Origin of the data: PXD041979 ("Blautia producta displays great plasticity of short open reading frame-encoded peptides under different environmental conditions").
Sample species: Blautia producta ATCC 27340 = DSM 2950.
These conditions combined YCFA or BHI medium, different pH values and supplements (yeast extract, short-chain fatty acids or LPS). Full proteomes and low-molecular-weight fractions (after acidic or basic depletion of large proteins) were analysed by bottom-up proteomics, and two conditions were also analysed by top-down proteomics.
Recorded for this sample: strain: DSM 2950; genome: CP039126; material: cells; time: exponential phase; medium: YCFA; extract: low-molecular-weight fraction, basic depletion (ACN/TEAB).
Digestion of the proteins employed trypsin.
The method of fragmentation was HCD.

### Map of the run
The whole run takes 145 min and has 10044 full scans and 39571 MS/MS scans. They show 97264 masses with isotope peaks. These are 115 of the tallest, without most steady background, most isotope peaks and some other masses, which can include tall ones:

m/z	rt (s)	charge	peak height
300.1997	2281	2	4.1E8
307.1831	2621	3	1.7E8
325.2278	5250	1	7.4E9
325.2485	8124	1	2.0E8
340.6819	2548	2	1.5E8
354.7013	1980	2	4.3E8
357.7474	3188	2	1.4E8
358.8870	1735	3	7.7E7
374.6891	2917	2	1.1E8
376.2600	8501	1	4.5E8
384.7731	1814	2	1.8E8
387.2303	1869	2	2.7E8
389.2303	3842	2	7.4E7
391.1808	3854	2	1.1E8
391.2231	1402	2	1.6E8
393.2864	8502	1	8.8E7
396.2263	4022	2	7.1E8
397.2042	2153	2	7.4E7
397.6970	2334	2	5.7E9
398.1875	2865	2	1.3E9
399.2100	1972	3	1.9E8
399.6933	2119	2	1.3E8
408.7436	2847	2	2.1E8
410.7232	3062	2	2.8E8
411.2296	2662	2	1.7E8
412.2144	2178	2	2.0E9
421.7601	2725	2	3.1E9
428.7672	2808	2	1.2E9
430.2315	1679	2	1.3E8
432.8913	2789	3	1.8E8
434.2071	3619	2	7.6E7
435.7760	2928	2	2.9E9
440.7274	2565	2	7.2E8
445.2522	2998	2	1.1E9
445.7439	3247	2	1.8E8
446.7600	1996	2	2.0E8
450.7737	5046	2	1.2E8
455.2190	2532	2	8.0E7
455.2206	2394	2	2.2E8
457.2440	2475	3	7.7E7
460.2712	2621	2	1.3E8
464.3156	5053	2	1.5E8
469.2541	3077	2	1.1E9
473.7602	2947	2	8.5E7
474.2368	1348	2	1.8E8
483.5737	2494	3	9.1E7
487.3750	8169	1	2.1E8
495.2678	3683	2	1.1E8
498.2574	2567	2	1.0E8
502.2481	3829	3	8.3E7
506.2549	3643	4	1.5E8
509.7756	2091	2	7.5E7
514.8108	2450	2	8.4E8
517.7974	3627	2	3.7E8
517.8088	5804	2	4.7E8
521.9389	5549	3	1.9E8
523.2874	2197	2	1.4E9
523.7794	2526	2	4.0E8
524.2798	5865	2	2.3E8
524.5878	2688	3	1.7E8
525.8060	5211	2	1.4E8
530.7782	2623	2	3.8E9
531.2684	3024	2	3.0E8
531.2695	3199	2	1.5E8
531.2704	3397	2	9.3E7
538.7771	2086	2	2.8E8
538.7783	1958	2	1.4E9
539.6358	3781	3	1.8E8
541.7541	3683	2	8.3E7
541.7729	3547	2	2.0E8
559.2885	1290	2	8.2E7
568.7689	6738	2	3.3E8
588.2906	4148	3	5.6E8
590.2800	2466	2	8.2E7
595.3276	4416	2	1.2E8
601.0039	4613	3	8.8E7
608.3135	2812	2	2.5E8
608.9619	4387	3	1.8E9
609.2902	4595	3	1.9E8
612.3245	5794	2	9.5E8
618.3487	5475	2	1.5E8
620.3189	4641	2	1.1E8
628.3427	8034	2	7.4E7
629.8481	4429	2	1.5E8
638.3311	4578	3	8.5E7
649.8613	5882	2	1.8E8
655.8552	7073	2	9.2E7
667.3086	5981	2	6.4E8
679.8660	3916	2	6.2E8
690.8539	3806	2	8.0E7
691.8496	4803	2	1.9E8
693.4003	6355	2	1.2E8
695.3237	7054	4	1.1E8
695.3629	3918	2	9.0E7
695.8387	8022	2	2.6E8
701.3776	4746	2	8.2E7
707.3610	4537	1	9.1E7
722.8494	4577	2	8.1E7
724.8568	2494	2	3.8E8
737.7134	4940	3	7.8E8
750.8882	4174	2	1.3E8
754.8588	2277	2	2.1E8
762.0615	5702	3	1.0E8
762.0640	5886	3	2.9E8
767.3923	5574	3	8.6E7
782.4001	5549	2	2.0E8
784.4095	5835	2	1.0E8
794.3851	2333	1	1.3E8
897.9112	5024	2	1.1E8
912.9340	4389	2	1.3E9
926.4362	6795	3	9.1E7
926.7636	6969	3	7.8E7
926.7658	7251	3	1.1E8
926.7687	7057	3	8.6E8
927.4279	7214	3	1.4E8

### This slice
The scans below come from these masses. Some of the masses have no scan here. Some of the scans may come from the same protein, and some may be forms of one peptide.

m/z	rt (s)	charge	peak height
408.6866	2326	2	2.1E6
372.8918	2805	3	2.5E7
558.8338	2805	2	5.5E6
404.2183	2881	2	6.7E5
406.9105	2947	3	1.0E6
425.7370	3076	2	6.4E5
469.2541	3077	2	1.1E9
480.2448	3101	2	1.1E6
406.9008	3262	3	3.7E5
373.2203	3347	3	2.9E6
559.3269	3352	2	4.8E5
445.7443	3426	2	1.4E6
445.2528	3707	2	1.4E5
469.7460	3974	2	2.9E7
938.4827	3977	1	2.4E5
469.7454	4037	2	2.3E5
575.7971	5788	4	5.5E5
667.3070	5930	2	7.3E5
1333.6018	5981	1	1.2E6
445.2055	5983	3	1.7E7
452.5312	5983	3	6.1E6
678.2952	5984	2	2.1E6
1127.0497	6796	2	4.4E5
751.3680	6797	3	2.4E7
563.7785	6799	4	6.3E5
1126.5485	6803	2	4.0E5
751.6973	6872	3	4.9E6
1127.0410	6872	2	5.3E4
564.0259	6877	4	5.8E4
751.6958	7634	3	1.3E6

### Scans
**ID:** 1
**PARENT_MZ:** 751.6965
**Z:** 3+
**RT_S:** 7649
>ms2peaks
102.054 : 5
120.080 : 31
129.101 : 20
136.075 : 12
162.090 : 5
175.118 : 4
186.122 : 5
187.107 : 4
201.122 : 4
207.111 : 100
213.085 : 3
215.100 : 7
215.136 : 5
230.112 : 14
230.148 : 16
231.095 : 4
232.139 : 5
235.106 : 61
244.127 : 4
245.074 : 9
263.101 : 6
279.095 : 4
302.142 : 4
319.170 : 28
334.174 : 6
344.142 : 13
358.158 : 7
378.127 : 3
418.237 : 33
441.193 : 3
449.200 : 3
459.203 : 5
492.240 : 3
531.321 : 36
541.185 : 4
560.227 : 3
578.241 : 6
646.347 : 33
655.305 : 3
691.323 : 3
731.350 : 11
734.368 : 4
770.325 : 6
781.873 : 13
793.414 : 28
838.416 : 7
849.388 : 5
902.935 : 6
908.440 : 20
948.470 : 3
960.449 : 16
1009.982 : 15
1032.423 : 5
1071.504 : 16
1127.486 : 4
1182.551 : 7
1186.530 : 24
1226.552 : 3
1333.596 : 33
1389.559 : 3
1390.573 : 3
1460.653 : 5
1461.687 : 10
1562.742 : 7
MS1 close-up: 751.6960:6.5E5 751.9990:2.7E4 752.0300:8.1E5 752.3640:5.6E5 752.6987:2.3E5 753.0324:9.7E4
Matched peaks: {"y1 +R": 175.118, "y2 +G": 232.139, "y3 +S": 319.170, "y4 +V": 418.237, "y5 +L": 531.321, "y6 +D": 646.347, "y7 +F": 793.414, "y8 +D": 908.440, "y9 +Y": 1071.504, "y10 +D": 1186.530, "y11 +F": 1333.596, "y12 +K": 1461.687, "y12^2+": 731.350, "y13 +T": 1562.742, "y13^2+": 781.873, "y14^2+ +I": 838.416, "y15^2+ +E": 902.935, "y16^2+ +N(deam)": 960.449, "y17^2+ +V": 1009.982, "b2 +SF": 235.106, "b3 +V": 334.174, "b4 +N(deam)": 449.200, "b5 +E": 578.241, "b6 +I": 691.323, "b10": 1182.551, "b12 +YD": 1460.653, "y3-NH3": 302.142, "b5-H2O": 560.227, "a2": 207.111, "internal VS": 187.107, "internal VN(deam)": 215.100, "internal IT": 215.136, "internal TK": 230.148, "internal VSG": 244.127, "internal N(deam)E": 245.074, "internal FD": 263.101, "internal DY": 279.095, "internal VN(deam)E": 344.142, "internal N(deam)EI": 358.158, "internal DFD": 378.127, "internal N(deam)EIT": 459.203, "internal TKFD": 492.240, "internal FDYD": 541.185, "imm E": 102.054, "imm F": 120.080, "imm Y": 136.075}
Proposed peptide: SFVN(deam)EITKFDYDFDLVSGR
Estimated confidence: 99%

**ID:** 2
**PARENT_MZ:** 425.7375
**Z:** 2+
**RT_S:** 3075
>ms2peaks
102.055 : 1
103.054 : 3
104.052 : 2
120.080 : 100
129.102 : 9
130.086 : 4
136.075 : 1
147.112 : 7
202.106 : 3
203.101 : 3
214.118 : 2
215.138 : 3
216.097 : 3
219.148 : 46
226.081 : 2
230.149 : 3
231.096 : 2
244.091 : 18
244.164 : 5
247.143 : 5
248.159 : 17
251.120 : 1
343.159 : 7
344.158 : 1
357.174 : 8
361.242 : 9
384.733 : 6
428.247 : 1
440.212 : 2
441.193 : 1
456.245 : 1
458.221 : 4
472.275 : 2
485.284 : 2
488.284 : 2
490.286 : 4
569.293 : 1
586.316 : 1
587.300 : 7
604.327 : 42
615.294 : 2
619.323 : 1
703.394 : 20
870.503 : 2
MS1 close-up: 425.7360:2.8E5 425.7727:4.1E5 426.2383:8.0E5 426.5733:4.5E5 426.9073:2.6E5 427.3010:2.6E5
Matched peaks: {"y1 +K": 147.112, "y2 +T": 248.159, "y3 +I": 361.242, "y4 +E": 490.286, "y5 +N": 604.327, "y6 +V": 703.394, "b2 +FV": 247.143, "y1-H2O": 129.102, "y1-NH3": 130.086, "y2-H2O": 230.149, "y4-H2O": 472.275, "y5-H2O": 586.316, "y5-NH3": 587.300, "b3-NH3": 344.158, "a2": 219.148, "internal VN": 214.118, "internal IT": 215.138, "internal NE-CO": 216.097, "internal NE-H2O": 226.081, "internal NE": 244.091, "internal VNE": 343.159, "internal NEI": 357.174, "internal VNEI": 456.245, "internal NEIT": 458.221, "imm E": 102.055, "imm F": 120.080}
Proposed peptide: FVNEITK
Estimated confidence: 99%

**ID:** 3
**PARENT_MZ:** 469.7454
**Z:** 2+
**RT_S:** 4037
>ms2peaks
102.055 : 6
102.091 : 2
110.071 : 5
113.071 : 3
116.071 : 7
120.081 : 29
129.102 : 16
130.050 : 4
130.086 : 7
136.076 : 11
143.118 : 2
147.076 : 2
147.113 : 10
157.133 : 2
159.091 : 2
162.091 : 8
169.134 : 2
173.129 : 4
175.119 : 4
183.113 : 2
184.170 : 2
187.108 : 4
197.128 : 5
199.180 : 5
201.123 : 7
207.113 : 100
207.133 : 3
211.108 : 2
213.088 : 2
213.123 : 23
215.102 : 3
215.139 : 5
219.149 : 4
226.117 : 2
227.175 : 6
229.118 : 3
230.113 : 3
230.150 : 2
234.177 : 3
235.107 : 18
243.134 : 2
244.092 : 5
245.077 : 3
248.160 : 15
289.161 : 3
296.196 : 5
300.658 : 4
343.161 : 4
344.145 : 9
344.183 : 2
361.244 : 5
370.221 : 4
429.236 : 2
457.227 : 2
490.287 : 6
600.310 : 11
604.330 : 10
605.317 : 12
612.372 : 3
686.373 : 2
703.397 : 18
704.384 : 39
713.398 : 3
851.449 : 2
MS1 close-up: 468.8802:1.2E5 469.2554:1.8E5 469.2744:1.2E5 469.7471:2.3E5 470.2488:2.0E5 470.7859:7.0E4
Relative to scan 2, this peptide measures about 88.02 Da heavier. Recurring here: that scan's y1, y2, y3 and y4.
Matched peaks: {"y1 +K": 147.113, "y2 +T": 248.160, "y3 +I": 361.244, "y4 +E": 490.287, "y5 +N(deam)": 605.317, "y6 +V": 704.384, "y7 +F": 851.449, "b2 +SF": 235.107, "y1-H2O": 129.102, "y1-NH3": 130.086, "y2-H2O": 230.150, "y6-H2O": 686.373, "y6-NH3^2+": 344.183, "a2": 207.113, "internal VN(deam)-CO": 187.108, "internal IT-H2O": 197.128, "internal VN(deam)": 215.102, "internal IT": 215.139, "internal EI": 243.134, "internal N(deam)E": 245.077, "internal VN(deam)E": 344.145, "internal VN(deam)EI": 457.227, "imm E": 102.055, "imm F": 120.081}
Proposed peptide: SFVN(deam)EITK
Estimated confidence: 98%

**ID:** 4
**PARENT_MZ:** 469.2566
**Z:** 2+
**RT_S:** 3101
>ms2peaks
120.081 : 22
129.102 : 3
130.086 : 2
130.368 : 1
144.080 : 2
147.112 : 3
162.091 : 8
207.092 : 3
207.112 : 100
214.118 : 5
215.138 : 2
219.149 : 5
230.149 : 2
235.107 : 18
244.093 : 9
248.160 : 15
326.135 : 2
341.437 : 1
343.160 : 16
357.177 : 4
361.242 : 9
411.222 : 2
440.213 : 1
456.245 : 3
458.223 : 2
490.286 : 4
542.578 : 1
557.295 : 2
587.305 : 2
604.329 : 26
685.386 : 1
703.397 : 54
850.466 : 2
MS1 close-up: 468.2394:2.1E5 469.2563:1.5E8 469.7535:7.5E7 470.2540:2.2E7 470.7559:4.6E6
Relative to scan 3, the neutral mass is about 0.98 Da lighter. Recurring here: that scan's b2, y1, y2, y3 and y4. Moved by the same mass: that scan's y5 to 604.329, y6 to 703.397, y7 to 850.466.
Matched peaks: {"y1 +K": 147.112, "y2 +T": 248.160, "y3 +I": 361.242, "y4 +E": 490.286, "y5 +N": 604.329, "y6 +V": 703.397, "y7 +F": 850.466, "b2 +SF": 235.107, "y1-H2O": 129.102, "y1-NH3": 130.086, "y2-H2O": 230.149, "y5-NH3": 587.305, "y6-H2O": 685.386, "a2": 207.112, "internal VN": 214.118, "internal IT": 215.138, "internal NE": 244.093, "internal VNE": 343.160, "internal NEI": 357.177, "internal VNEI": 456.245, "internal NEIT": 458.223, "imm F": 120.081}
Proposed peptide: SFVNEITK
Estimated confidence: 90%

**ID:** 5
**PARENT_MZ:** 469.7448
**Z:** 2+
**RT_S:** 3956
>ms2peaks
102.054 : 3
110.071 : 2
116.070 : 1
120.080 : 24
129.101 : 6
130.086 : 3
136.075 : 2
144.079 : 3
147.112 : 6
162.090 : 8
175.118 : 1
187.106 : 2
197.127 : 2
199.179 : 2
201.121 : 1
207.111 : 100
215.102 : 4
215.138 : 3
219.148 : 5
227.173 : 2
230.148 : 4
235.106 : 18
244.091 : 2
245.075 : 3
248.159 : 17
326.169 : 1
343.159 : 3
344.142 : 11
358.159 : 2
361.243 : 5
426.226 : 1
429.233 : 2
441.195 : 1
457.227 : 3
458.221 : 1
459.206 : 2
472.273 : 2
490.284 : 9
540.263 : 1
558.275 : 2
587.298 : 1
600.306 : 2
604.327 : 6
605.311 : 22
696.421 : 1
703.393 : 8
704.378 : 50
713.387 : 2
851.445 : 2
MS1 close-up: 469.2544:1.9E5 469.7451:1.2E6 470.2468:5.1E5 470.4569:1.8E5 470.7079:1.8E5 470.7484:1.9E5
The same precursor as scan 3. Recurring here: scan 3's b2, y1, y2, y3, y4, y5, y6 and y7.
Matched peaks: {"y1 +K": 147.112, "y2 +T": 248.159, "y3 +I": 361.243, "y4 +E": 490.284, "y5 +N(deam)": 605.311, "y6 +V": 704.378, "y7 +F": 851.445, "y7^2+": 426.226, "b2 +SF": 235.106, "y1-H2O": 129.101, "y1-NH3": 130.086, "y2-H2O": 230.148, "y4-H2O": 472.273, "y5-H2O": 587.298, "a2": 207.111, "internal VN(deam)-CO": 187.106, "internal IT-H2O": 197.127, "internal VN(deam)": 215.102, "internal IT": 215.138, "internal N(deam)E": 245.075, "internal VN(deam)E": 344.142, "internal N(deam)EI": 358.159, "internal VN(deam)EI": 457.227, "internal N(deam)EIT": 459.206, "imm E": 102.054, "imm F": 120.080}
Proposed peptide: SFVN(deam)EITK
Estimated confidence: 98%

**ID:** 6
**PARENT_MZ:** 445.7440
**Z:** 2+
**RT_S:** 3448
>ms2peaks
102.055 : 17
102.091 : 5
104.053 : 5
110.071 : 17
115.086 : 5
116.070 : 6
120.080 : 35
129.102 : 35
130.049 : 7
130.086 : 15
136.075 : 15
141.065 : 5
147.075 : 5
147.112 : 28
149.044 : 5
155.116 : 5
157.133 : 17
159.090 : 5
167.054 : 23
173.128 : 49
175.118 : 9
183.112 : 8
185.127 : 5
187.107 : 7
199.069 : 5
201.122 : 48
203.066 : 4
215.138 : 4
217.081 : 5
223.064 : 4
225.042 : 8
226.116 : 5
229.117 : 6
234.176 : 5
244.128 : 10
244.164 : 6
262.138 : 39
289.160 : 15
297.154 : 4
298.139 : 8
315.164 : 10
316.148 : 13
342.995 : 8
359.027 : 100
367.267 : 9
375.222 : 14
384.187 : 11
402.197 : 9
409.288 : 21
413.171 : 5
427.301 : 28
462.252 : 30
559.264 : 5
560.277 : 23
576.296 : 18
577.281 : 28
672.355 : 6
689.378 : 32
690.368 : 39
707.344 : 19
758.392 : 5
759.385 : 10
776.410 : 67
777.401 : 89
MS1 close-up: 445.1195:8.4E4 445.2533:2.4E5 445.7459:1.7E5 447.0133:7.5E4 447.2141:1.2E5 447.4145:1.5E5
Matched peaks: {"y1 +K": 147.112, "y2 +D": 262.138, "y3 +I": 375.222, "y4 +S": 462.252, "y5 +N(deam)": 577.281, "y6 +L": 690.368, "y7 +S": 777.401, "b2 +IS": 201.122, "y1-H2O": 129.102, "y1-NH3": 130.086, "y2-H2O": 244.128, "y5-H2O": 559.264, "y6-H2O": 672.355, "y7-H2O": 759.385, "b2-H2O": 183.112, "a2": 173.128, "internal SLN(deam)-H2O": 298.139, "internal SLN(deam)": 316.148}
Proposed peptide: ISLN(deam)SIDK
Estimated confidence: 95%

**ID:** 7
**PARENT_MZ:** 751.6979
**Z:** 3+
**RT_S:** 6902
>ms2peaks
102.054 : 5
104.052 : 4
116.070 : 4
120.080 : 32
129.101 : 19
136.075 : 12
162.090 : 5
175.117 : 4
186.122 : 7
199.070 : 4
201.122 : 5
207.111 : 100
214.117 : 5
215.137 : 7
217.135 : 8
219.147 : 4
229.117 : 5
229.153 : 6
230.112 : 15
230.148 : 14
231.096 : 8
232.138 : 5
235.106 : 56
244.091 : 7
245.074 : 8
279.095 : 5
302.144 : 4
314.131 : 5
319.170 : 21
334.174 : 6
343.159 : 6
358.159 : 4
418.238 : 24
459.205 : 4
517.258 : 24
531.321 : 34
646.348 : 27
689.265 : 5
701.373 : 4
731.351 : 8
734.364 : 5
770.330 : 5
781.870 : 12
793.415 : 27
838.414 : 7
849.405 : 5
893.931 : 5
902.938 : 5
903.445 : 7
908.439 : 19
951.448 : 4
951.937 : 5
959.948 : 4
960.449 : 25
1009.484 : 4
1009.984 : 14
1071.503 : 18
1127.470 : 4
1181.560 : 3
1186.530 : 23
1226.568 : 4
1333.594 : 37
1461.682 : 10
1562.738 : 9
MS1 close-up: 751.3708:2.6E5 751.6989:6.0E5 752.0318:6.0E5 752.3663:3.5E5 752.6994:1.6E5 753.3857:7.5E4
Same precursor as scan 1, but 12 min earlier. Shared peaks include scan 1's y12, y12^2+, y13, y13^2+, y14^2+, y15^2+, y16^2+ and y17^2+.
Matched peaks: {"y1 +R": 175.117, "y2 +G": 232.138, "y3 +S": 319.170, "y4 +V": 418.238, "y5 +L": 531.321, "y6 +D": 646.348, "y7 +F": 793.415, "y8 +D": 908.439, "y9 +Y": 1071.503, "y10 +D": 1186.530, "y11 +F": 1333.594, "y12 +K": 1461.682, "y12^2+": 731.351, "y13 +T": 1562.738, "y13^2+": 781.870, "y14^2+ +I": 838.414, "y15^2+ +E": 902.938, "y16^2+ +N(deam)": 960.449, "y17^2+ +V": 1009.984, "b2 +SF": 235.106, "b3 +V": 334.174, "y3-NH3": 302.144, "y15-H2O^2+": 893.931, "y16-H2O^2+": 951.448, "y16-NH3^2+": 951.937, "b8-NH3": 903.445, "a2": 207.111, "internal DL-CO": 201.122, "internal IT": 215.137, "internal DL": 229.117, "internal TK": 230.148, "internal N(deam)E": 245.074, "internal DY": 279.095, "internal N(deam)EI": 358.159, "internal N(deam)EIT": 459.205, "imm E": 102.054, "imm F": 120.080, "imm Y": 136.075}
Proposed peptide: SFVN(deam)EITKFDYDFDLVSGR
Estimated confidence: 90%
Also possible: SFVNEITKFDYDFDLVSGR at M+1 (confidence 10%)
The 1 Da shift has two readings: isotope or deamidation.

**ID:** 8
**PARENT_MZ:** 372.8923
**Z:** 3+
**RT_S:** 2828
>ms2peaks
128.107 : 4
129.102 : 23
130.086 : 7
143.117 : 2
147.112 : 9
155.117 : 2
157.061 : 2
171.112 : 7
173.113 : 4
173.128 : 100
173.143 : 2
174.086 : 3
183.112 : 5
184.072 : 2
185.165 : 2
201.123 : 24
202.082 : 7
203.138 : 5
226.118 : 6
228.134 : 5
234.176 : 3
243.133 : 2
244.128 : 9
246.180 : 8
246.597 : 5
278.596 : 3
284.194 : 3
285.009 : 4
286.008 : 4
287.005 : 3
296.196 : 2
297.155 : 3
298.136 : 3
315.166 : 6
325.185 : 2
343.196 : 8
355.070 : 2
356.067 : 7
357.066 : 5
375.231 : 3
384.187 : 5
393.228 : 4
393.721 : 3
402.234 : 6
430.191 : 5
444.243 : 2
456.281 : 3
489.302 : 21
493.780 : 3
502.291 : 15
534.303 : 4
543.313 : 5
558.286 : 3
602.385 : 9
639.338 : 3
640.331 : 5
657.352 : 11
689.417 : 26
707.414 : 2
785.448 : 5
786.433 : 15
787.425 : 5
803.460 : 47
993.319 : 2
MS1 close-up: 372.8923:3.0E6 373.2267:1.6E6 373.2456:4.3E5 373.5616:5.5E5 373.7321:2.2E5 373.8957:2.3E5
Compared with scan 6, the neutral mass is about 226.18 Da heavier. The peaks in common include scan 6's b2 and y1. Shifted by that mass: scan 6's y5 to 803.460 (y7 here).
Matched peaks: {"y1 +K": 147.112, "y2 +V": 246.180, "y4 +DK": 489.302, "y5 +I": 602.385, "y6 +S": 689.417, "y7 +N": 803.460, "y7^2+": 402.234, "y9^2+ +SL": 502.291, "b2 +IS": 201.123, "y1-H2O": 129.102, "y1-NH3": 130.086, "y7-H2O": 785.448, "y7-NH3": 786.433, "y7-H2O^2+": 393.228, "y7-NH3^2+": 393.721, "y9-NH3^2+": 493.780, "b2-H2O": 183.112, "b3-H2O": 296.196, "a2": 173.128, "internal NS-CO": 174.086, "internal NS-H2O": 184.072, "internal NS": 202.082, "internal LN": 228.134, "internal DK": 244.128, "internal SLN-H2O": 297.155, "internal SLN": 315.166, "internal DKV": 343.196, "internal NSID": 430.191, "internal SIDK": 444.243, "internal IDKV": 456.281}
Proposed peptide: ISLNSIDKVK
Estimated confidence: 99%

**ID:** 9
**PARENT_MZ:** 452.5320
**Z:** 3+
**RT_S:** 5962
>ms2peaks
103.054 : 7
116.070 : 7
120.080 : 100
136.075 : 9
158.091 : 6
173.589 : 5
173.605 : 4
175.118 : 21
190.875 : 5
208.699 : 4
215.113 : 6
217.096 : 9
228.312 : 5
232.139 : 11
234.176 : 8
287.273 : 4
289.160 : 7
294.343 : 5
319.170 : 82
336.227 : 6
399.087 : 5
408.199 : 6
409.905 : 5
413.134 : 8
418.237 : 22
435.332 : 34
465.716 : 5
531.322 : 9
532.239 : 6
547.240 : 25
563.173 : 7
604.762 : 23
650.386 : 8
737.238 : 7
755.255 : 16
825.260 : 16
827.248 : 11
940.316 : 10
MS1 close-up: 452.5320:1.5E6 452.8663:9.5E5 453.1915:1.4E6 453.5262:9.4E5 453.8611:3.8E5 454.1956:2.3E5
Compared with scan 1, this peptide measures about 897.49 Da lighter. Shared peaks include that scan's y1, y2, y3, y4 and y5.
Matched peaks: {"y1 +R": 175.118, "y2 +G": 232.139, "y3 +S": 319.170, "y4 +V": 418.237, "y5 +L": 531.322, "y7^2+ +FD(na)": 408.199, "y8^2+ +D": 465.716, "y9^2+ +Y": 547.240, "y10^2+ +D": 604.762, "b6": 825.260, "y1-NH3": 158.091, "y2-NH3": 215.113, "internal YDFD(na)": 563.173, "imm F": 120.080, "imm Y": 136.075}
Proposed peptide: FDYDFDLVSGR with a sodium ion in place of a proton (+21.982 Da); the site is not settled
Estimated confidence: 90%

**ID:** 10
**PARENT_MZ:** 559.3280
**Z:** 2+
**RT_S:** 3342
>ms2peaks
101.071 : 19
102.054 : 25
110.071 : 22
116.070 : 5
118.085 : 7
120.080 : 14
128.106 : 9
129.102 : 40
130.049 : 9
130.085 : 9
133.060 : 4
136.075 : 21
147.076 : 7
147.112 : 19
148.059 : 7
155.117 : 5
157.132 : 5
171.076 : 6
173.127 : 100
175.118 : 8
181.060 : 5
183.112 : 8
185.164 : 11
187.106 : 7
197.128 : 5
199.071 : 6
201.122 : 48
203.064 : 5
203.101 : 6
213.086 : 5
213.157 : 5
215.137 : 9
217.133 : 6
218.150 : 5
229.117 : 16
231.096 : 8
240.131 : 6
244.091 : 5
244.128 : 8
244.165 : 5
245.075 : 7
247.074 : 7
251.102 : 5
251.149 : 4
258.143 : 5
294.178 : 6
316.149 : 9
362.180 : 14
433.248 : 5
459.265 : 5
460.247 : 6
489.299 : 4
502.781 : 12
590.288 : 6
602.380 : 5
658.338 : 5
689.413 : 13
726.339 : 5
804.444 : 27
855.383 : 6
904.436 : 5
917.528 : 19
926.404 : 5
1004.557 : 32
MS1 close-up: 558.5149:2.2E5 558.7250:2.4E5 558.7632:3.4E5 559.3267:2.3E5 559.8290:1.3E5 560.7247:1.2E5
Against scan 8, the neutral mass is about 0.99 Da heavier. Shared peaks include scan 8's b2, y1, y4, y5 and y6. Shifted by that mass, divided by the ion's charge: that scan's y7 to 804.444, y9^2+ to 502.781.
Matched peaks: {"y1 +K": 147.112, "y4 +DKV": 489.299, "y5 +I": 602.380, "y6 +S": 689.413, "y7 +N(deam)": 804.444, "y8 +L": 917.528, "y8^2+": 459.265, "y9 +S": 1004.557, "y9^2+": 502.781, "b2 +IS": 201.122, "y1-H2O": 129.102, "y1-NH3": 130.085, "b2-H2O": 183.112, "a2": 173.127, "internal N(deam)S": 203.064, "internal LN(deam)": 229.117, "internal DK": 244.128, "internal SLN(deam)": 316.149}
Proposed peptide: ISLN(deam)SIDKVK
Estimated confidence: 99%

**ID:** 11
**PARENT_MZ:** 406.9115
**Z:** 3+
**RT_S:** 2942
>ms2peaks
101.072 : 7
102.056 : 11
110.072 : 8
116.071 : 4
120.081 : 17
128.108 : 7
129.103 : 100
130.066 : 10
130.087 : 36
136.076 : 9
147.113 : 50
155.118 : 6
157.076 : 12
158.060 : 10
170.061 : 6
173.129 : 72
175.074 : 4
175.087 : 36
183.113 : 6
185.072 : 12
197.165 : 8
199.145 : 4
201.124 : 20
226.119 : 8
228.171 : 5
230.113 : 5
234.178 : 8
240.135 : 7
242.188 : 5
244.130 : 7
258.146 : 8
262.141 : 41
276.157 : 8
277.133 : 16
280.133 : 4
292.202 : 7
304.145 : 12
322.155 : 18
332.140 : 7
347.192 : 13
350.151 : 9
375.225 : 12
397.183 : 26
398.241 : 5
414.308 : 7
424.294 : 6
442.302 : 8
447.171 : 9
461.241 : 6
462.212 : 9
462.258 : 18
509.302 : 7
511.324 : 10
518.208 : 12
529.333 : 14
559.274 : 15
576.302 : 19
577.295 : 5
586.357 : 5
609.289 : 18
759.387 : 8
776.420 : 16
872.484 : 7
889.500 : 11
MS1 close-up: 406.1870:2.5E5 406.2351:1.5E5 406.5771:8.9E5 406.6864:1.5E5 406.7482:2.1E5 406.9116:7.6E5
Matched peaks: {"y1 +K": 147.113, "y2 +D": 262.141, "y3 +I": 375.225, "y4 +S": 462.258, "y5 +N": 576.302, "y7 +SL": 776.420, "y8 +I": 889.500, "y9^2+ +K": 509.302, "b2 +TV": 201.124, "b4 +KI": 442.302, "b5 +S": 529.333, "y1-H2O": 129.103, "y1-NH3": 130.087, "y2-H2O": 244.130, "y5-NH3": 559.274, "y7-NH3": 759.387, "y8-NH3": 872.484, "b2-H2O": 183.113, "b4-H2O": 424.294, "b5-H2O": 511.324, "a2": 173.129, "a4": 414.308, "internal VK": 228.171, "internal KI": 242.188}
Proposed peptide: TVKISLNSIDK at M+1
Estimated confidence: 99%

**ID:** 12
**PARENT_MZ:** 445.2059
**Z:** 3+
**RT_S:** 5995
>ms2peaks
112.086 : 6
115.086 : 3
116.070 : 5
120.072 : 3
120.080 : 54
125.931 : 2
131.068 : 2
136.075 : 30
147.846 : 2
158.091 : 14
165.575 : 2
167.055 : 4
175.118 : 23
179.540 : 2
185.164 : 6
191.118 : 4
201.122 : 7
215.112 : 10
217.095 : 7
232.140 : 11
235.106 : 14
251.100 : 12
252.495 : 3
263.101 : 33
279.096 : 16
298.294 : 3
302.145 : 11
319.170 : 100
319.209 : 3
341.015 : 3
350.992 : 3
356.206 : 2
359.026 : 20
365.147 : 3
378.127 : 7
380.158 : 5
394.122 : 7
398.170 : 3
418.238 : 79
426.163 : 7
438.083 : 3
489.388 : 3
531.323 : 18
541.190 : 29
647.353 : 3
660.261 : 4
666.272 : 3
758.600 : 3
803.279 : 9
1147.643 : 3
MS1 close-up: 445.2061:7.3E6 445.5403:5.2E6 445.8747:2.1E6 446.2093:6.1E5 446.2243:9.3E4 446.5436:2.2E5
Against scan 9, the neutral mass is about 21.98 Da lighter. Recurring here: that scan's y1, y2, y3, y4 and y5. Moved by the same mass: scan 9's b6 to 803.279.
Matched peaks: {"y1 +R": 175.118, "y2 +G": 232.140, "y3 +S": 319.170, "y4 +V": 418.238, "y5 +L": 531.323, "b2 +FD": 263.101, "b3 +Y": 426.163, "b4 +D": 541.190, "b6 +FD": 803.279, "y1-NH3": 158.091, "y2-NH3": 215.112, "y3-NH3": 302.145, "a2": 235.106, "a3": 398.170, "internal DY-CO": 251.100, "internal DY": 279.096, "internal DFD": 378.127, "internal DYD": 394.122, "imm R-NH3": 112.086, "imm F": 120.080, "imm Y": 136.075}
Proposed peptide: FDYDFDLVSGR
Estimated confidence: 99%

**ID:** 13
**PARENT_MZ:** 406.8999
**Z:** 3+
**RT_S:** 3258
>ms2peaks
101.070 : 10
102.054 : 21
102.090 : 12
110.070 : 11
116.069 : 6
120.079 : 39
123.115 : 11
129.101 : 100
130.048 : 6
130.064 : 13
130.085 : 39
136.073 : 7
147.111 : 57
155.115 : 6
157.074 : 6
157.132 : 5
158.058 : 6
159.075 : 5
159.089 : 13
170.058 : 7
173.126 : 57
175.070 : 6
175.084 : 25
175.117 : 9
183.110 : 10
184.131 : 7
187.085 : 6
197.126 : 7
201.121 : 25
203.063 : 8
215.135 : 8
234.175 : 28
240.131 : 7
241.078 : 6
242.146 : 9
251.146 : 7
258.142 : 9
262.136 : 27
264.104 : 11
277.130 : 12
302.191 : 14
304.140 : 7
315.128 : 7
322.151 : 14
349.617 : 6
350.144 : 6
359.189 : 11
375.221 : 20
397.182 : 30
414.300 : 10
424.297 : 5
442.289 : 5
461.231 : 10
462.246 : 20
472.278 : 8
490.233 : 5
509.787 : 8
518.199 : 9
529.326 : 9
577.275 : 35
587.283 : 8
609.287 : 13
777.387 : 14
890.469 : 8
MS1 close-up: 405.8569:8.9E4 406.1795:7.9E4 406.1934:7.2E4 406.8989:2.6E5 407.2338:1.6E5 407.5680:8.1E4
Compared with scan 6, this peptide measures about 328.20 Da heavier. Shared peaks include scan 6's y1, y2, y3, y4, y5 and y7. Shifted by that mass: scan 6's b2 to 529.326 (b5 here).
Matched peaks: {"y1 +K": 147.111, "y2 +D": 262.136, "y3 +I": 375.221, "y4 +S": 462.246, "y5 +N(deam)": 577.275, "y7 +SL": 777.387, "y8 +I": 890.469, "y9^2+ +K": 509.787, "b2 +TV": 201.121, "b5 +KIS": 529.326, "y1-H2O": 129.101, "y1-NH3": 130.085, "b2-H2O": 183.110, "a2": 173.126}
Proposed peptide: TVKISLN(deam)SIDK
Estimated confidence: 90%

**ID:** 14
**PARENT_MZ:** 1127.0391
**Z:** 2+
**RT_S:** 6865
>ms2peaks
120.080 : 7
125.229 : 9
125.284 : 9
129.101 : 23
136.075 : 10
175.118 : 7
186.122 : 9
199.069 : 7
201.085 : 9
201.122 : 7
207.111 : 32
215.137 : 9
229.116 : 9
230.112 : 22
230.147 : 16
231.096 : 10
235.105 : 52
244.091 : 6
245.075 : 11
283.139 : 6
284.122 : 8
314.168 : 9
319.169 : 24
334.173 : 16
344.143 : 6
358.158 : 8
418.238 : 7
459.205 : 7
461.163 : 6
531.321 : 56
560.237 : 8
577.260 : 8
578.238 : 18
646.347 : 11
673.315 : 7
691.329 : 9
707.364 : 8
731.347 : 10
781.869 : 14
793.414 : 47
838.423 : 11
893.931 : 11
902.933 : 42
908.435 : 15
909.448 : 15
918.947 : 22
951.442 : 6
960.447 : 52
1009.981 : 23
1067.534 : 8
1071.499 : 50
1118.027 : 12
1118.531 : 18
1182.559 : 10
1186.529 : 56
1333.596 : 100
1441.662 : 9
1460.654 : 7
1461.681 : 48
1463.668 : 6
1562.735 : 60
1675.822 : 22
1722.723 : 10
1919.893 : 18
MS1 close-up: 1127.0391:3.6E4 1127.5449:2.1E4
Same neutral mass as scan 1, at another charge, but 13 min earlier. The peaks in common include scan 1's y12, y12^2+, y13, y13^2+, y14^2+, y15^2+, y16^2+ and y17^2+.
Matched peaks: {"y1 +R": 175.118, "y3 +SG": 319.169, "y4 +V": 418.238, "y5 +L": 531.321, "y6 +D": 646.347, "y7 +F": 793.414, "y8 +D": 908.435, "y9 +Y": 1071.499, "y10 +D": 1186.529, "y11 +F": 1333.596, "y12 +K": 1461.681, "y12^2+": 731.347, "y13 +T": 1562.735, "y13^2+": 781.869, "y14 +I": 1675.822, "y14^2+": 838.423, "y15^2+ +E": 902.933, "y16 +N(deam)": 1919.893, "y16^2+": 960.447, "y17^2+ +V": 1009.981, "b2 +SF": 235.105, "b3 +V": 334.173, "b5 +N(deam)E": 578.238, "b6 +I": 691.329, "b9 +TKF": 1067.534, "b10 +D": 1182.559, "b11^2+ +Y": 673.315, "b12 +D": 1460.654, "b14 +FD": 1722.723, "y15-H2O^2+": 893.931, "y16-H2O^2+": 951.442, "b5-H2O": 560.237, "a2": 207.111, "precursor-H2O^2+": 1118.027, "internal DL-CO": 201.122, "internal IT": 215.137, "internal DL": 229.116, "internal TK": 230.147, "internal N(deam)E": 245.075, "internal VN(deam)E": 344.143, "internal N(deam)EI": 358.158, "internal N(deam)EIT": 459.205, "imm F": 120.080, "imm Y": 136.075, "precursor-H2O^2+ iso1": 1118.531}
Proposed peptide: SFVN(deam)EITKFDYDFDLVSGR
Estimated confidence: 99%

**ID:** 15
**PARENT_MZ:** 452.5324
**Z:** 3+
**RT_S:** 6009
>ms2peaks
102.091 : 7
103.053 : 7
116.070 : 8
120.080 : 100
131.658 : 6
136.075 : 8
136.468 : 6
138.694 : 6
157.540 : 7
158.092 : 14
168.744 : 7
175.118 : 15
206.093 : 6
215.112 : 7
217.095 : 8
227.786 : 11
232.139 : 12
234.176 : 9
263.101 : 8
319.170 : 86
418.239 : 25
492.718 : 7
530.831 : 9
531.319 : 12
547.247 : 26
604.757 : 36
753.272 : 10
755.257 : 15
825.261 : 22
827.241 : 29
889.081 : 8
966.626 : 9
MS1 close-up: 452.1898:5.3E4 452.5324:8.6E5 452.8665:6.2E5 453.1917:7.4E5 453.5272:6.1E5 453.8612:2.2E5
Same precursor as scan 9. A modification may sit on another residue here, which would move the fragments between the two sites. Shared peaks include that scan's b6, y1, y2, y3, y4, y5, y9^2+ and y10^2+.
Matched peaks: {"y1 +R": 175.118, "y2 +G": 232.139, "y3 +S": 319.170, "y4 +V": 418.239, "y5 +L": 531.319, "y9^2+": 547.247, "y10^2+ +D": 604.757, "b2 +FD": 263.101, "b6": 825.261, "y1-NH3": 158.092, "y2-NH3": 215.112, "imm F": 120.080, "imm Y": 136.075}
Proposed peptide: FDYDFDLVSGR with a sodium ion in place of a proton (+21.982 Da); the site is not settled
Estimated confidence: 90%

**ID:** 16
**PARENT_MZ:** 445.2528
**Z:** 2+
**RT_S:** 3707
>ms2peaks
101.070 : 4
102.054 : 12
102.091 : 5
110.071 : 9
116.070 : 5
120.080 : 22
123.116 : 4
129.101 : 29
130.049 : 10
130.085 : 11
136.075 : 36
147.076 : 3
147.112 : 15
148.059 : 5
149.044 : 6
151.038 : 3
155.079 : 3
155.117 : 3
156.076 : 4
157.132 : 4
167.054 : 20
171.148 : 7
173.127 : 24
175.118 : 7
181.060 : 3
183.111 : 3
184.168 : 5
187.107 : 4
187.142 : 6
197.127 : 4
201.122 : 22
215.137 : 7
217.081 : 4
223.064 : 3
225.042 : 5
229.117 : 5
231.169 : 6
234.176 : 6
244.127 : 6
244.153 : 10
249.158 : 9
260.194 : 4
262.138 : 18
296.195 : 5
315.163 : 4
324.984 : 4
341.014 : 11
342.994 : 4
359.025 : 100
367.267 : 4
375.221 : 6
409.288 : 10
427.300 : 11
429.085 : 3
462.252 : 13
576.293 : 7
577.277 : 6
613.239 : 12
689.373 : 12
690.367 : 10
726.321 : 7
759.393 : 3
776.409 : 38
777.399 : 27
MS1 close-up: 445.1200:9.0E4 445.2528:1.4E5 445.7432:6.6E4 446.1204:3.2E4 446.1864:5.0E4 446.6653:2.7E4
Compared with scan 6, this peptide measures about 0.98 Da lighter. The peaks in common include scan 6's b2, y1, y2, y3 and y4. Moved by the same mass: scan 6's y5 to 576.293, y6 to 689.373, y7 to 776.409.
Matched peaks: {"y1 +K": 147.112, "y2 +D": 262.138, "y3 +I": 375.221, "y4 +S": 462.252, "y5 +N": 576.293, "y6 +L": 689.373, "y7 +S": 776.409, "b2 +IS": 201.122, "y1-H2O": 129.101, "y1-NH3": 130.085, "y2-H2O": 244.127, "b2-H2O": 183.111, "b3-H2O": 296.195, "a2": 173.127, "internal SLN": 315.163}
Proposed peptide: ISLNSIDK
Estimated confidence: 99%

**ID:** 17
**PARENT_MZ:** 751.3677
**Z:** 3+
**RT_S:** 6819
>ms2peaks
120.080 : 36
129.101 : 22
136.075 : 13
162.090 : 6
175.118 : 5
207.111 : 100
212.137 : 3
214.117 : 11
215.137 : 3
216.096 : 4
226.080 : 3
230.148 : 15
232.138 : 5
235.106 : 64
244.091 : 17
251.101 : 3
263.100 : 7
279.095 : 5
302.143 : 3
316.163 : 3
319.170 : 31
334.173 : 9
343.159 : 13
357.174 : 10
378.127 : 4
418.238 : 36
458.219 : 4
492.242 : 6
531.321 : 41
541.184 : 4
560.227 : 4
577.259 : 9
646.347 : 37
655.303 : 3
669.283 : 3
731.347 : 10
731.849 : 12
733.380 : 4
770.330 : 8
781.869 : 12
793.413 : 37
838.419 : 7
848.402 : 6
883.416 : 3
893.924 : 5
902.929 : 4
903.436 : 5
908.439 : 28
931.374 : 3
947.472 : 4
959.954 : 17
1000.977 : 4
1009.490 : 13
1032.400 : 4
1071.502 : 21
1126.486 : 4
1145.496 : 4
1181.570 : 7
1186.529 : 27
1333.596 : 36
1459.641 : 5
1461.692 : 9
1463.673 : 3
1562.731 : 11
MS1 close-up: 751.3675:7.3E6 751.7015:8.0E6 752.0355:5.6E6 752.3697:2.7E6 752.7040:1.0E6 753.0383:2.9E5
Compared with scan 14, the neutral mass is about 0.98 Da lighter. Recurring here: that scan's y10, y11, y12, y12^2+, y13, y13^2+, y14^2+ and y15^2+. Shifted by that mass, divided by the ion's charge: that scan's b5 to 577.259, b10 to 1181.570, y16^2+ to 959.954, y17^2+ to 1009.490.
Matched peaks: {"y1 +R": 175.118, "y2 +G": 232.138, "y3 +S": 319.170, "y4 +V": 418.238, "y5 +L": 531.321, "y6 +D": 646.347, "y7 +F": 793.413, "y8 +D": 908.439, "y9 +Y": 1071.502, "y10 +D": 1186.529, "y11 +F": 1333.596, "y12 +K": 1461.692, "y12^2+": 731.347, "y13 +T": 1562.731, "y13^2+": 781.869, "y14^2+ +I": 838.419, "y15^2+ +E": 902.929, "y16^2+ +N": 959.954, "y17^2+ +V": 1009.490, "b2 +SF": 235.106, "b3 +V": 334.173, "b5 +NE": 577.259, "b10": 1181.570, "y3-NH3": 302.143, "y15-H2O^2+": 893.924, "y17-NH3^2+": 1000.977, "b3-H2O": 316.163, "b5-NH3": 560.227, "a2": 207.111, "internal TK-H2O": 212.137, "internal VN": 214.117, "internal IT": 215.137, "internal NE-CO": 216.096, "internal NE-H2O": 226.080, "internal TK": 230.148, "internal NE": 244.091, "internal DY-CO": 251.101, "internal FD": 263.100, "internal DY": 279.095, "internal VNE": 343.159, "internal NEI": 357.174, "internal DFD": 378.127, "internal NEIT": 458.219, "internal TKFD": 492.242, "internal FDYD": 541.184, "imm F": 120.080, "imm Y": 136.075, "y12^2+ iso1": 731.849, "y15^2+ iso1": 903.436}
Proposed peptide: SFVNEITKFDYDFDLVSGR
Estimated confidence: 99%

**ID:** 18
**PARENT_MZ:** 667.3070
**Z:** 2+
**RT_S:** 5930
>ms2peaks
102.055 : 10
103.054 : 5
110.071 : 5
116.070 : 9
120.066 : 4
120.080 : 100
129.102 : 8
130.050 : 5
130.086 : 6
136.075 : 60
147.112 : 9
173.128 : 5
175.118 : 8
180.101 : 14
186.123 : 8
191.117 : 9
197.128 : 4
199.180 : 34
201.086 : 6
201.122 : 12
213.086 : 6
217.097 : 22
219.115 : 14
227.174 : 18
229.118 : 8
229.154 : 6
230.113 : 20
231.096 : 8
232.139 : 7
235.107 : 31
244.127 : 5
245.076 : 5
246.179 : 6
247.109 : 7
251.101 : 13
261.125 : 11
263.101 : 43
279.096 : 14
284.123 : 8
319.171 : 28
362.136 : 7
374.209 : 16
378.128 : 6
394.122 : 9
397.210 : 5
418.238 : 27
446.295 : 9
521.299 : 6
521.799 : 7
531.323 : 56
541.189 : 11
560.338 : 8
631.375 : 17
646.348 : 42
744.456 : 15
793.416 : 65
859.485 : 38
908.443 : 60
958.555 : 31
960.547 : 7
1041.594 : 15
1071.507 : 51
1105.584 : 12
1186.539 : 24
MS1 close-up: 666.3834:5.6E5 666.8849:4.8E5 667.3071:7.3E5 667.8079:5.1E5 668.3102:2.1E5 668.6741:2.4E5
The same neutral mass as scan 12, in a different charge state. Shared peaks include that scan's b2, b4, y1, y2, y3, y4 and y5.
Matched peaks: {"y1 +R": 175.118, "y2 +G": 232.139, "y3 +S": 319.171, "y4 +V": 418.238, "y5 +L": 531.323, "y6 +D": 646.348, "y7 +F": 793.416, "y7^2+": 397.210, "y8 +D": 908.443, "y9 +Y": 1071.507, "y10 +D": 1186.539, "b2 +FD": 263.101, "b4 +YD": 541.189, "a2": 235.107, "internal DL-CO": 201.122, "internal DL": 229.118, "internal VSG": 244.127, "internal DY-CO": 251.101, "internal DY": 279.096, "internal DFD": 378.128, "internal DYD": 394.122, "imm F": 120.080, "imm Y": 136.075}
Proposed peptide: FDYDFDLVSGR
Estimated confidence: 99%
Probably co-isolated: ILM(ox)VDLANSLVK/2 at m/z 666.38, with y1 147.112, b2 227.174, y2 246.179, b3 374.209, y4 446.295, y5 560.338, y6 631.375, y7 744.456, y8 859.485, y9 958.555, y10 1105.584

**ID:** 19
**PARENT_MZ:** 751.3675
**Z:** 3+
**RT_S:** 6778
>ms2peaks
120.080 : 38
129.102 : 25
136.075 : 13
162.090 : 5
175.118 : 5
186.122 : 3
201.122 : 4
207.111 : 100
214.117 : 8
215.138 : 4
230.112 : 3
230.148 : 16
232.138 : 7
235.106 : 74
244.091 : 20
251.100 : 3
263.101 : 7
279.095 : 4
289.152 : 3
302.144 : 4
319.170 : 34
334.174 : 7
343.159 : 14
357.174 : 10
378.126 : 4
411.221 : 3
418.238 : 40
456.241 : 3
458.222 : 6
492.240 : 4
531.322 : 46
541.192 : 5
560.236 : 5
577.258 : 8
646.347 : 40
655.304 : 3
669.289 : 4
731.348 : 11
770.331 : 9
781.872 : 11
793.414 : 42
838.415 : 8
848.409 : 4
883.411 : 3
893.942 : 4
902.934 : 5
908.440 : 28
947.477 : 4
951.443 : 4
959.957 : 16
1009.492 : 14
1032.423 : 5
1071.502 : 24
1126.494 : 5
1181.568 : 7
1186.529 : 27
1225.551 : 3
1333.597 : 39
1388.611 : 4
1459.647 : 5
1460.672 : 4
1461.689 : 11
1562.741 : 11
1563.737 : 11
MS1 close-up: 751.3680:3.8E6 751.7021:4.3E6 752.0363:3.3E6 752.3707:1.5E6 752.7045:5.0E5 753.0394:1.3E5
The same precursor as scan 17. Recurring here: scan 17's y12, y12^2+, y13, y13^2+, y14^2+, y15^2+, y16^2+ and y17^2+.
Matched peaks: {"y1 +R": 175.118, "y2 +G": 232.138, "y3 +S": 319.170, "y4 +V": 418.238, "y5 +L": 531.322, "y6 +D": 646.347, "y7 +F": 793.414, "y8 +D": 908.440, "y9 +Y": 1071.502, "y10 +D": 1186.529, "y11 +F": 1333.597, "y12 +K": 1461.689, "y12^2+": 731.348, "y13 +T": 1562.741, "y13^2+": 781.872, "y14^2+ +I": 838.415, "y15^2+ +E": 902.934, "y16^2+ +N": 959.957, "y17^2+ +V": 1009.492, "b2 +SF": 235.106, "b3 +V": 334.174, "b5 +NE": 577.258, "b10": 1181.568, "y3-NH3": 302.144, "y16-NH3^2+": 951.443, "b5-NH3": 560.236, "a2": 207.111, "internal VN-CO": 186.122, "internal VN": 214.117, "internal IT": 215.138, "internal TK": 230.148, "internal NE": 244.091, "internal DY-CO": 251.100, "internal FD": 263.101, "internal DY": 279.095, "internal VNE": 343.159, "internal NEI": 357.174, "internal DFD": 378.126, "internal VNEI": 456.241, "internal NEIT": 458.222, "internal TKFD": 492.240, "internal FDYD": 541.192, "imm F": 120.080, "imm Y": 136.075, "y13 iso1": 1563.737}
Proposed peptide: SFVNEITKFDYDFDLVSGR
Estimated confidence: 99%

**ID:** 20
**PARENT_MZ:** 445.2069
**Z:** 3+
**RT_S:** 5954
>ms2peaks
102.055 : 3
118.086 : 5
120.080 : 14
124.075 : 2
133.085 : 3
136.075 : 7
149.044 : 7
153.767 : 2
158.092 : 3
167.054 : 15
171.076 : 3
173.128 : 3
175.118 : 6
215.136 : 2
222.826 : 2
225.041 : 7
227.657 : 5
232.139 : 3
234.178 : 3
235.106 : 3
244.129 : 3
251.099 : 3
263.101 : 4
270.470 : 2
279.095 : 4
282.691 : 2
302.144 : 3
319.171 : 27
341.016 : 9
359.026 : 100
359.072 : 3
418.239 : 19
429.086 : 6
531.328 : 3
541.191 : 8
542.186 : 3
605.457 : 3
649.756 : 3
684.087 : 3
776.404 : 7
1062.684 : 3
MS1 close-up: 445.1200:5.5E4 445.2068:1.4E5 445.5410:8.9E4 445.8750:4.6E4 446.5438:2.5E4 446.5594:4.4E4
The same neutral mass as scan 18, at another charge and at about the same time. Shared peaks include that scan's b2, b4, y1, y2, y3, y4 and y5.
Matched peaks: {"y1 +R": 175.118, "y2 +G": 232.139, "y3 +S": 319.171, "y4 +V": 418.239, "y5 +L": 531.328, "b2 +FD": 263.101, "b4 +YD": 541.191, "y1-NH3": 158.092, "y3-NH3": 302.144, "a2": 235.106, "internal VSG": 244.129, "imm F": 120.080, "imm Y": 136.075}
Proposed peptide: FDYDFDLVSGR
Estimated confidence: 99%

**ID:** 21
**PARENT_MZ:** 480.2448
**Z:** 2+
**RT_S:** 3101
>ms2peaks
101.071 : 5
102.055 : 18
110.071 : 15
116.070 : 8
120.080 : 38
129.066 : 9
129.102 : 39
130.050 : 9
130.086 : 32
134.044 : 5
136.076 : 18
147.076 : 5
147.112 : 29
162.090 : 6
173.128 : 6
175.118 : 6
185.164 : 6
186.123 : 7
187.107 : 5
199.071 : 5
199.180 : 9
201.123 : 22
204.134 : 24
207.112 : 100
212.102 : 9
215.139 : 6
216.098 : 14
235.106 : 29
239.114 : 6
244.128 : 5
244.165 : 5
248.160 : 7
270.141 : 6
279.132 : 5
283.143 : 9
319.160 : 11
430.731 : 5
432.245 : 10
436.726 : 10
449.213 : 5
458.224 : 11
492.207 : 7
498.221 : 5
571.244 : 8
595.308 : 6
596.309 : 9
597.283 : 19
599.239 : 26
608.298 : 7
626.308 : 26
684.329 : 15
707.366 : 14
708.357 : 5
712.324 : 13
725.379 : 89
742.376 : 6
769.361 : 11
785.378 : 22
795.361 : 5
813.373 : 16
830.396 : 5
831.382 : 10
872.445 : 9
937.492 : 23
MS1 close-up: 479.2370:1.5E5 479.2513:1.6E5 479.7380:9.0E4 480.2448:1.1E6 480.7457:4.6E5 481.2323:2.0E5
Relative to scan 4, the neutral mass is about 21.98 Da heavier. Recurring here: that scan's b2, y1 and y2. Shifted by that mass: scan 4's y5 to 626.308, y6 to 725.379, y7 to 872.445.
Matched peaks: {"y1 +K": 147.112, "y2 +T": 248.160, "y5 +NE(na)I": 626.308, "y6 +V": 725.379, "y7 +F": 872.445, "y7^2+": 436.726, "b2 +SF": 235.106, "b5 +VNE(na)": 599.239, "b6 +I": 712.324, "b7 +T": 813.373, "y1-H2O": 129.102, "y1-NH3": 130.086, "y5-H2O": 608.298, "y6-H2O": 707.366, "y6-NH3": 708.357, "b7-H2O": 795.361, "a2": 207.112, "a5": 571.244, "a6": 684.329, "a7": 785.378, "internal IT": 215.139, "imm F": 120.080}
Proposed peptide: SFVNEITK, carrying a sodium ion in place of a proton (+21.982 Da) at an undetermined site
Estimated confidence: 90%

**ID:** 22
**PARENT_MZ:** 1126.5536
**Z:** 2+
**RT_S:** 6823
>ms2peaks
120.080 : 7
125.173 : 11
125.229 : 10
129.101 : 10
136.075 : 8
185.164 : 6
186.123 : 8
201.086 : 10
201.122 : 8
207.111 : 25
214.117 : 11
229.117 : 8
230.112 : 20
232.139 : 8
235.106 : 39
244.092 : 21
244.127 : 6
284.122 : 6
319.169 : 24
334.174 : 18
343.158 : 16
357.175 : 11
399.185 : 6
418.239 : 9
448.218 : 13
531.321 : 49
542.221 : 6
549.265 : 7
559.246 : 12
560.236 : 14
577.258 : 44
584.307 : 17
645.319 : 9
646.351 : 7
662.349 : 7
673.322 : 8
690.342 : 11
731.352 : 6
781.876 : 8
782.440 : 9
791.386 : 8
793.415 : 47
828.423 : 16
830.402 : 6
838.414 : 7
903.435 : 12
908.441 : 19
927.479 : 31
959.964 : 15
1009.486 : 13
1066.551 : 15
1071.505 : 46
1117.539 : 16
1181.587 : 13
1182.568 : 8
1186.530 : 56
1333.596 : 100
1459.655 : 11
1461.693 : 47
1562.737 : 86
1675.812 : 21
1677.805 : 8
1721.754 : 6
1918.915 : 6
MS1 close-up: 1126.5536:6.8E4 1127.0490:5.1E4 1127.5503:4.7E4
Same neutral mass as scan 17, at another charge and at about the same time. Recurring here: scan 17's y11, y12, y12^2+, y13, y13^2+, y14^2+, y16^2+ and y17^2+.
Matched peaks: {"y2 +GR": 232.139, "y3 +S": 319.169, "y4 +V": 418.239, "y5 +L": 531.321, "y6 +D": 646.351, "y7 +F": 793.415, "y8 +D": 908.441, "y9 +Y": 1071.505, "y10 +D": 1186.530, "y11 +F": 1333.596, "y12 +K": 1461.693, "y12^2+": 731.352, "y13 +T": 1562.737, "y13^2+": 781.876, "y14 +I": 1675.812, "y14^2+": 838.414, "y16 +NE": 1918.915, "y16^2+": 959.964, "y17^2+ +V": 1009.486, "b2 +SF": 235.106, "b3 +V": 334.174, "b4 +N": 448.218, "b5 +E": 577.258, "b6 +I": 690.342, "b7 +T": 791.386, "b9 +KF": 1066.551, "b10 +D": 1181.587, "b12 +YD": 1459.655, "b14 +FD": 1721.754, "b5-H2O": 559.246, "b5-NH3": 560.236, "b6-NH3": 673.322, "a2": 207.111, "a5": 549.265, "a6": 662.349, "precursor-H2O^2+": 1117.539, "internal VN-CO": 186.123, "internal DL-CO": 201.122, "internal VN": 214.117, "internal DL": 229.117, "internal NE": 244.092, "internal VSG": 244.127, "internal VNE": 343.158, "internal NEI": 357.175, "imm F": 120.080, "imm Y": 136.075}
Proposed peptide: SFVNEITKFDYDFDLVSGR
Estimated confidence: 90%

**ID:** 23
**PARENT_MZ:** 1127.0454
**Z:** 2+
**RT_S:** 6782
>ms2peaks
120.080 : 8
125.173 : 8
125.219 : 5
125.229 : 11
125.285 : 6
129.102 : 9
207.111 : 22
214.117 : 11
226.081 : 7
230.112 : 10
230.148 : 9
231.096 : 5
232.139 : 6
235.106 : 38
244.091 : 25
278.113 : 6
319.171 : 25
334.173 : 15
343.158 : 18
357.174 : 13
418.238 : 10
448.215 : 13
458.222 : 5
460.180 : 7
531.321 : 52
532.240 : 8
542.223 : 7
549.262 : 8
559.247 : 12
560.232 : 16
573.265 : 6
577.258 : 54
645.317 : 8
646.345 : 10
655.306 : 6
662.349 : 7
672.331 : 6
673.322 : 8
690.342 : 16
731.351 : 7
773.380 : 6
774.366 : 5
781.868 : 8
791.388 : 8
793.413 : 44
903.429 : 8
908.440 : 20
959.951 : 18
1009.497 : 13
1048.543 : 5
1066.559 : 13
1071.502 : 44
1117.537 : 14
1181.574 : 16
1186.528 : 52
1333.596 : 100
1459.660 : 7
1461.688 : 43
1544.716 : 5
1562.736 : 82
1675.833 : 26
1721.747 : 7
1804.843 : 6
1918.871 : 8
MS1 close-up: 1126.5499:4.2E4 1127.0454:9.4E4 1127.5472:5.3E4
Matched peaks: {"y2 +GR": 232.139, "y3 +S": 319.171, "y4 +V": 418.238, "y5 +L": 531.321, "y6 +D": 646.345, "y7 +F": 793.413, "y8 +D": 908.440, "y9 +Y": 1071.502, "y10 +D": 1186.528, "y11 +F": 1333.596, "y12 +K": 1461.688, "y12^2+": 731.351, "y13 +T": 1562.736, "y13^2+": 781.868, "y14 +I": 1675.833, "y15 +E": 1804.843, "y16^2+ +N": 959.951, "y17^2+ +V": 1009.497, "b2 +SF": 235.106, "b3 +V": 334.173, "b4 +N": 448.215, "b5 +E": 577.258, "b6 +I": 690.342, "b7 +T": 791.388, "b9 +KF": 1066.559, "b10 +D": 1181.574, "b12 +YD": 1459.660, "b14 +FD": 1721.747, "y13-H2O": 1544.716, "b5-H2O": 559.247, "b5-NH3": 560.232, "b6-H2O": 672.331, "b6-NH3": 673.322, "b7-H2O": 773.380, "b7-NH3": 774.366, "b9-H2O": 1048.543, "a2": 207.111, "a5": 549.262, "a6": 662.349, "precursor-H2O^2+": 1117.537, "internal VN": 214.117, "internal NE-H2O": 226.081, "internal TK": 230.148, "internal NE": 244.091, "internal VNE": 343.158, "internal NEI": 357.174, "internal NEIT": 458.222, "imm F": 120.080}
Proposed peptide: SFVNEITKFDYDFDLVSGR at M+1
Estimated confidence: 99%

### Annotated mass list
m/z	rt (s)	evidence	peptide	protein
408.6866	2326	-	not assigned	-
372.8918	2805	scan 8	ISLNSIDKVK	HPr family phosphocarrier protein (A0ABX6JC16)
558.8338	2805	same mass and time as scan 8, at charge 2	ISLNSIDKVK	HPr family phosphocarrier protein (A0ABX6JC16)
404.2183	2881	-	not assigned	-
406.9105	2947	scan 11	TVKISLNSIDK at M+1	HPr family phosphocarrier protein (A0ABX6JC16)
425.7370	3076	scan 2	FVNEITK	HPr family phosphocarrier protein (A0ABX6JC16)
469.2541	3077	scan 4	SFVNEITK	HPr family phosphocarrier protein (A0ABX6JC16)
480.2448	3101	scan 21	SFVNEITK with a sodium ion in place of a proton (+21.982 Da); the site is not settled	HPr family phosphocarrier protein (A0ABX6JC16)
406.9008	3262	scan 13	TVKISLN(deam)SIDK	HPr family phosphocarrier protein (A0ABX6JC16)
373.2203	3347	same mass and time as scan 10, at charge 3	ISLN(deam)SIDKVK	HPr family phosphocarrier protein (A0ABX6JC16)
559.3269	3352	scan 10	ISLN(deam)SIDKVK	HPr family phosphocarrier protein (A0ABX6JC16)
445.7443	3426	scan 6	ISLN(deam)SIDK	HPr family phosphocarrier protein (A0ABX6JC16)
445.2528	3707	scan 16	ISLNSIDK	HPr family phosphocarrier protein (A0ABX6JC16)
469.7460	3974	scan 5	SFVN(deam)EITK	HPr family phosphocarrier protein (A0ABX6JC16)
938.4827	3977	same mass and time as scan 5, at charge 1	SFVN(deam)EITK	HPr family phosphocarrier protein (A0ABX6JC16)
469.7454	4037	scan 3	SFVN(deam)EITK	HPr family phosphocarrier protein (A0ABX6JC16)
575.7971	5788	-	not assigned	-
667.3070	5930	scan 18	FDYDFDLVSGR	HPr family phosphocarrier protein (A0ABX6JC16)
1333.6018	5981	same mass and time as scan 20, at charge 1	FDYDFDLVSGR	HPr family phosphocarrier protein (A0ABX6JC16)
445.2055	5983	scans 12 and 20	FDYDFDLVSGR	HPr family phosphocarrier protein (A0ABX6JC16)
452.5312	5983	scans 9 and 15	FDYDFDLVSGR plus a sodium ion in place of a proton (+21.982 Da), site not determined	HPr family phosphocarrier protein (A0ABX6JC16)
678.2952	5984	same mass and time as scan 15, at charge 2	FDYDFDLVSGR with a sodium ion in place of a proton (+21.982 Da); the site is not settled	HPr family phosphocarrier protein (A0ABX6JC16)
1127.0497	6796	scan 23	SFVNEITKFDYDFDLVSGR at M+1	HPr family phosphocarrier protein (A0ABX6JC16)
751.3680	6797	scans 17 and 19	SFVNEITKFDYDFDLVSGR	HPr family phosphocarrier protein (A0ABX6JC16)
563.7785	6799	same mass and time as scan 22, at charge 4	SFVNEITKFDYDFDLVSGR	HPr family phosphocarrier protein (A0ABX6JC16)
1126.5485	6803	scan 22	SFVNEITKFDYDFDLVSGR	HPr family phosphocarrier protein (A0ABX6JC16)
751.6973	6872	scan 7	SFVN(deam)EITKFDYDFDLVSGR	HPr family phosphocarrier protein (A0ABX6JC16)
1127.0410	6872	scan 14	SFVN(deam)EITKFDYDFDLVSGR	HPr family phosphocarrier protein (A0ABX6JC16)
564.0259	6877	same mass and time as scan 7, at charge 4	SFVN(deam)EITKFDYDFDLVSGR	HPr family phosphocarrier protein (A0ABX6JC16)
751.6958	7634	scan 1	SFVN(deam)EITKFDYDFDLVSGR	HPr family phosphocarrier protein (A0ABX6JC16)

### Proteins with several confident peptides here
- Scans 1, 2, 3, 4, 5, 6, 7, 8, 9, 10, 11, 12, 13, 14, 15, 16, 17, 18, 19, 20, 21, 22 and 23: 7 peptides of HPr family phosphocarrier protein (GXM18_20570, A0ABX6JC16). These scans cover residues 3-34 of its 78 residues.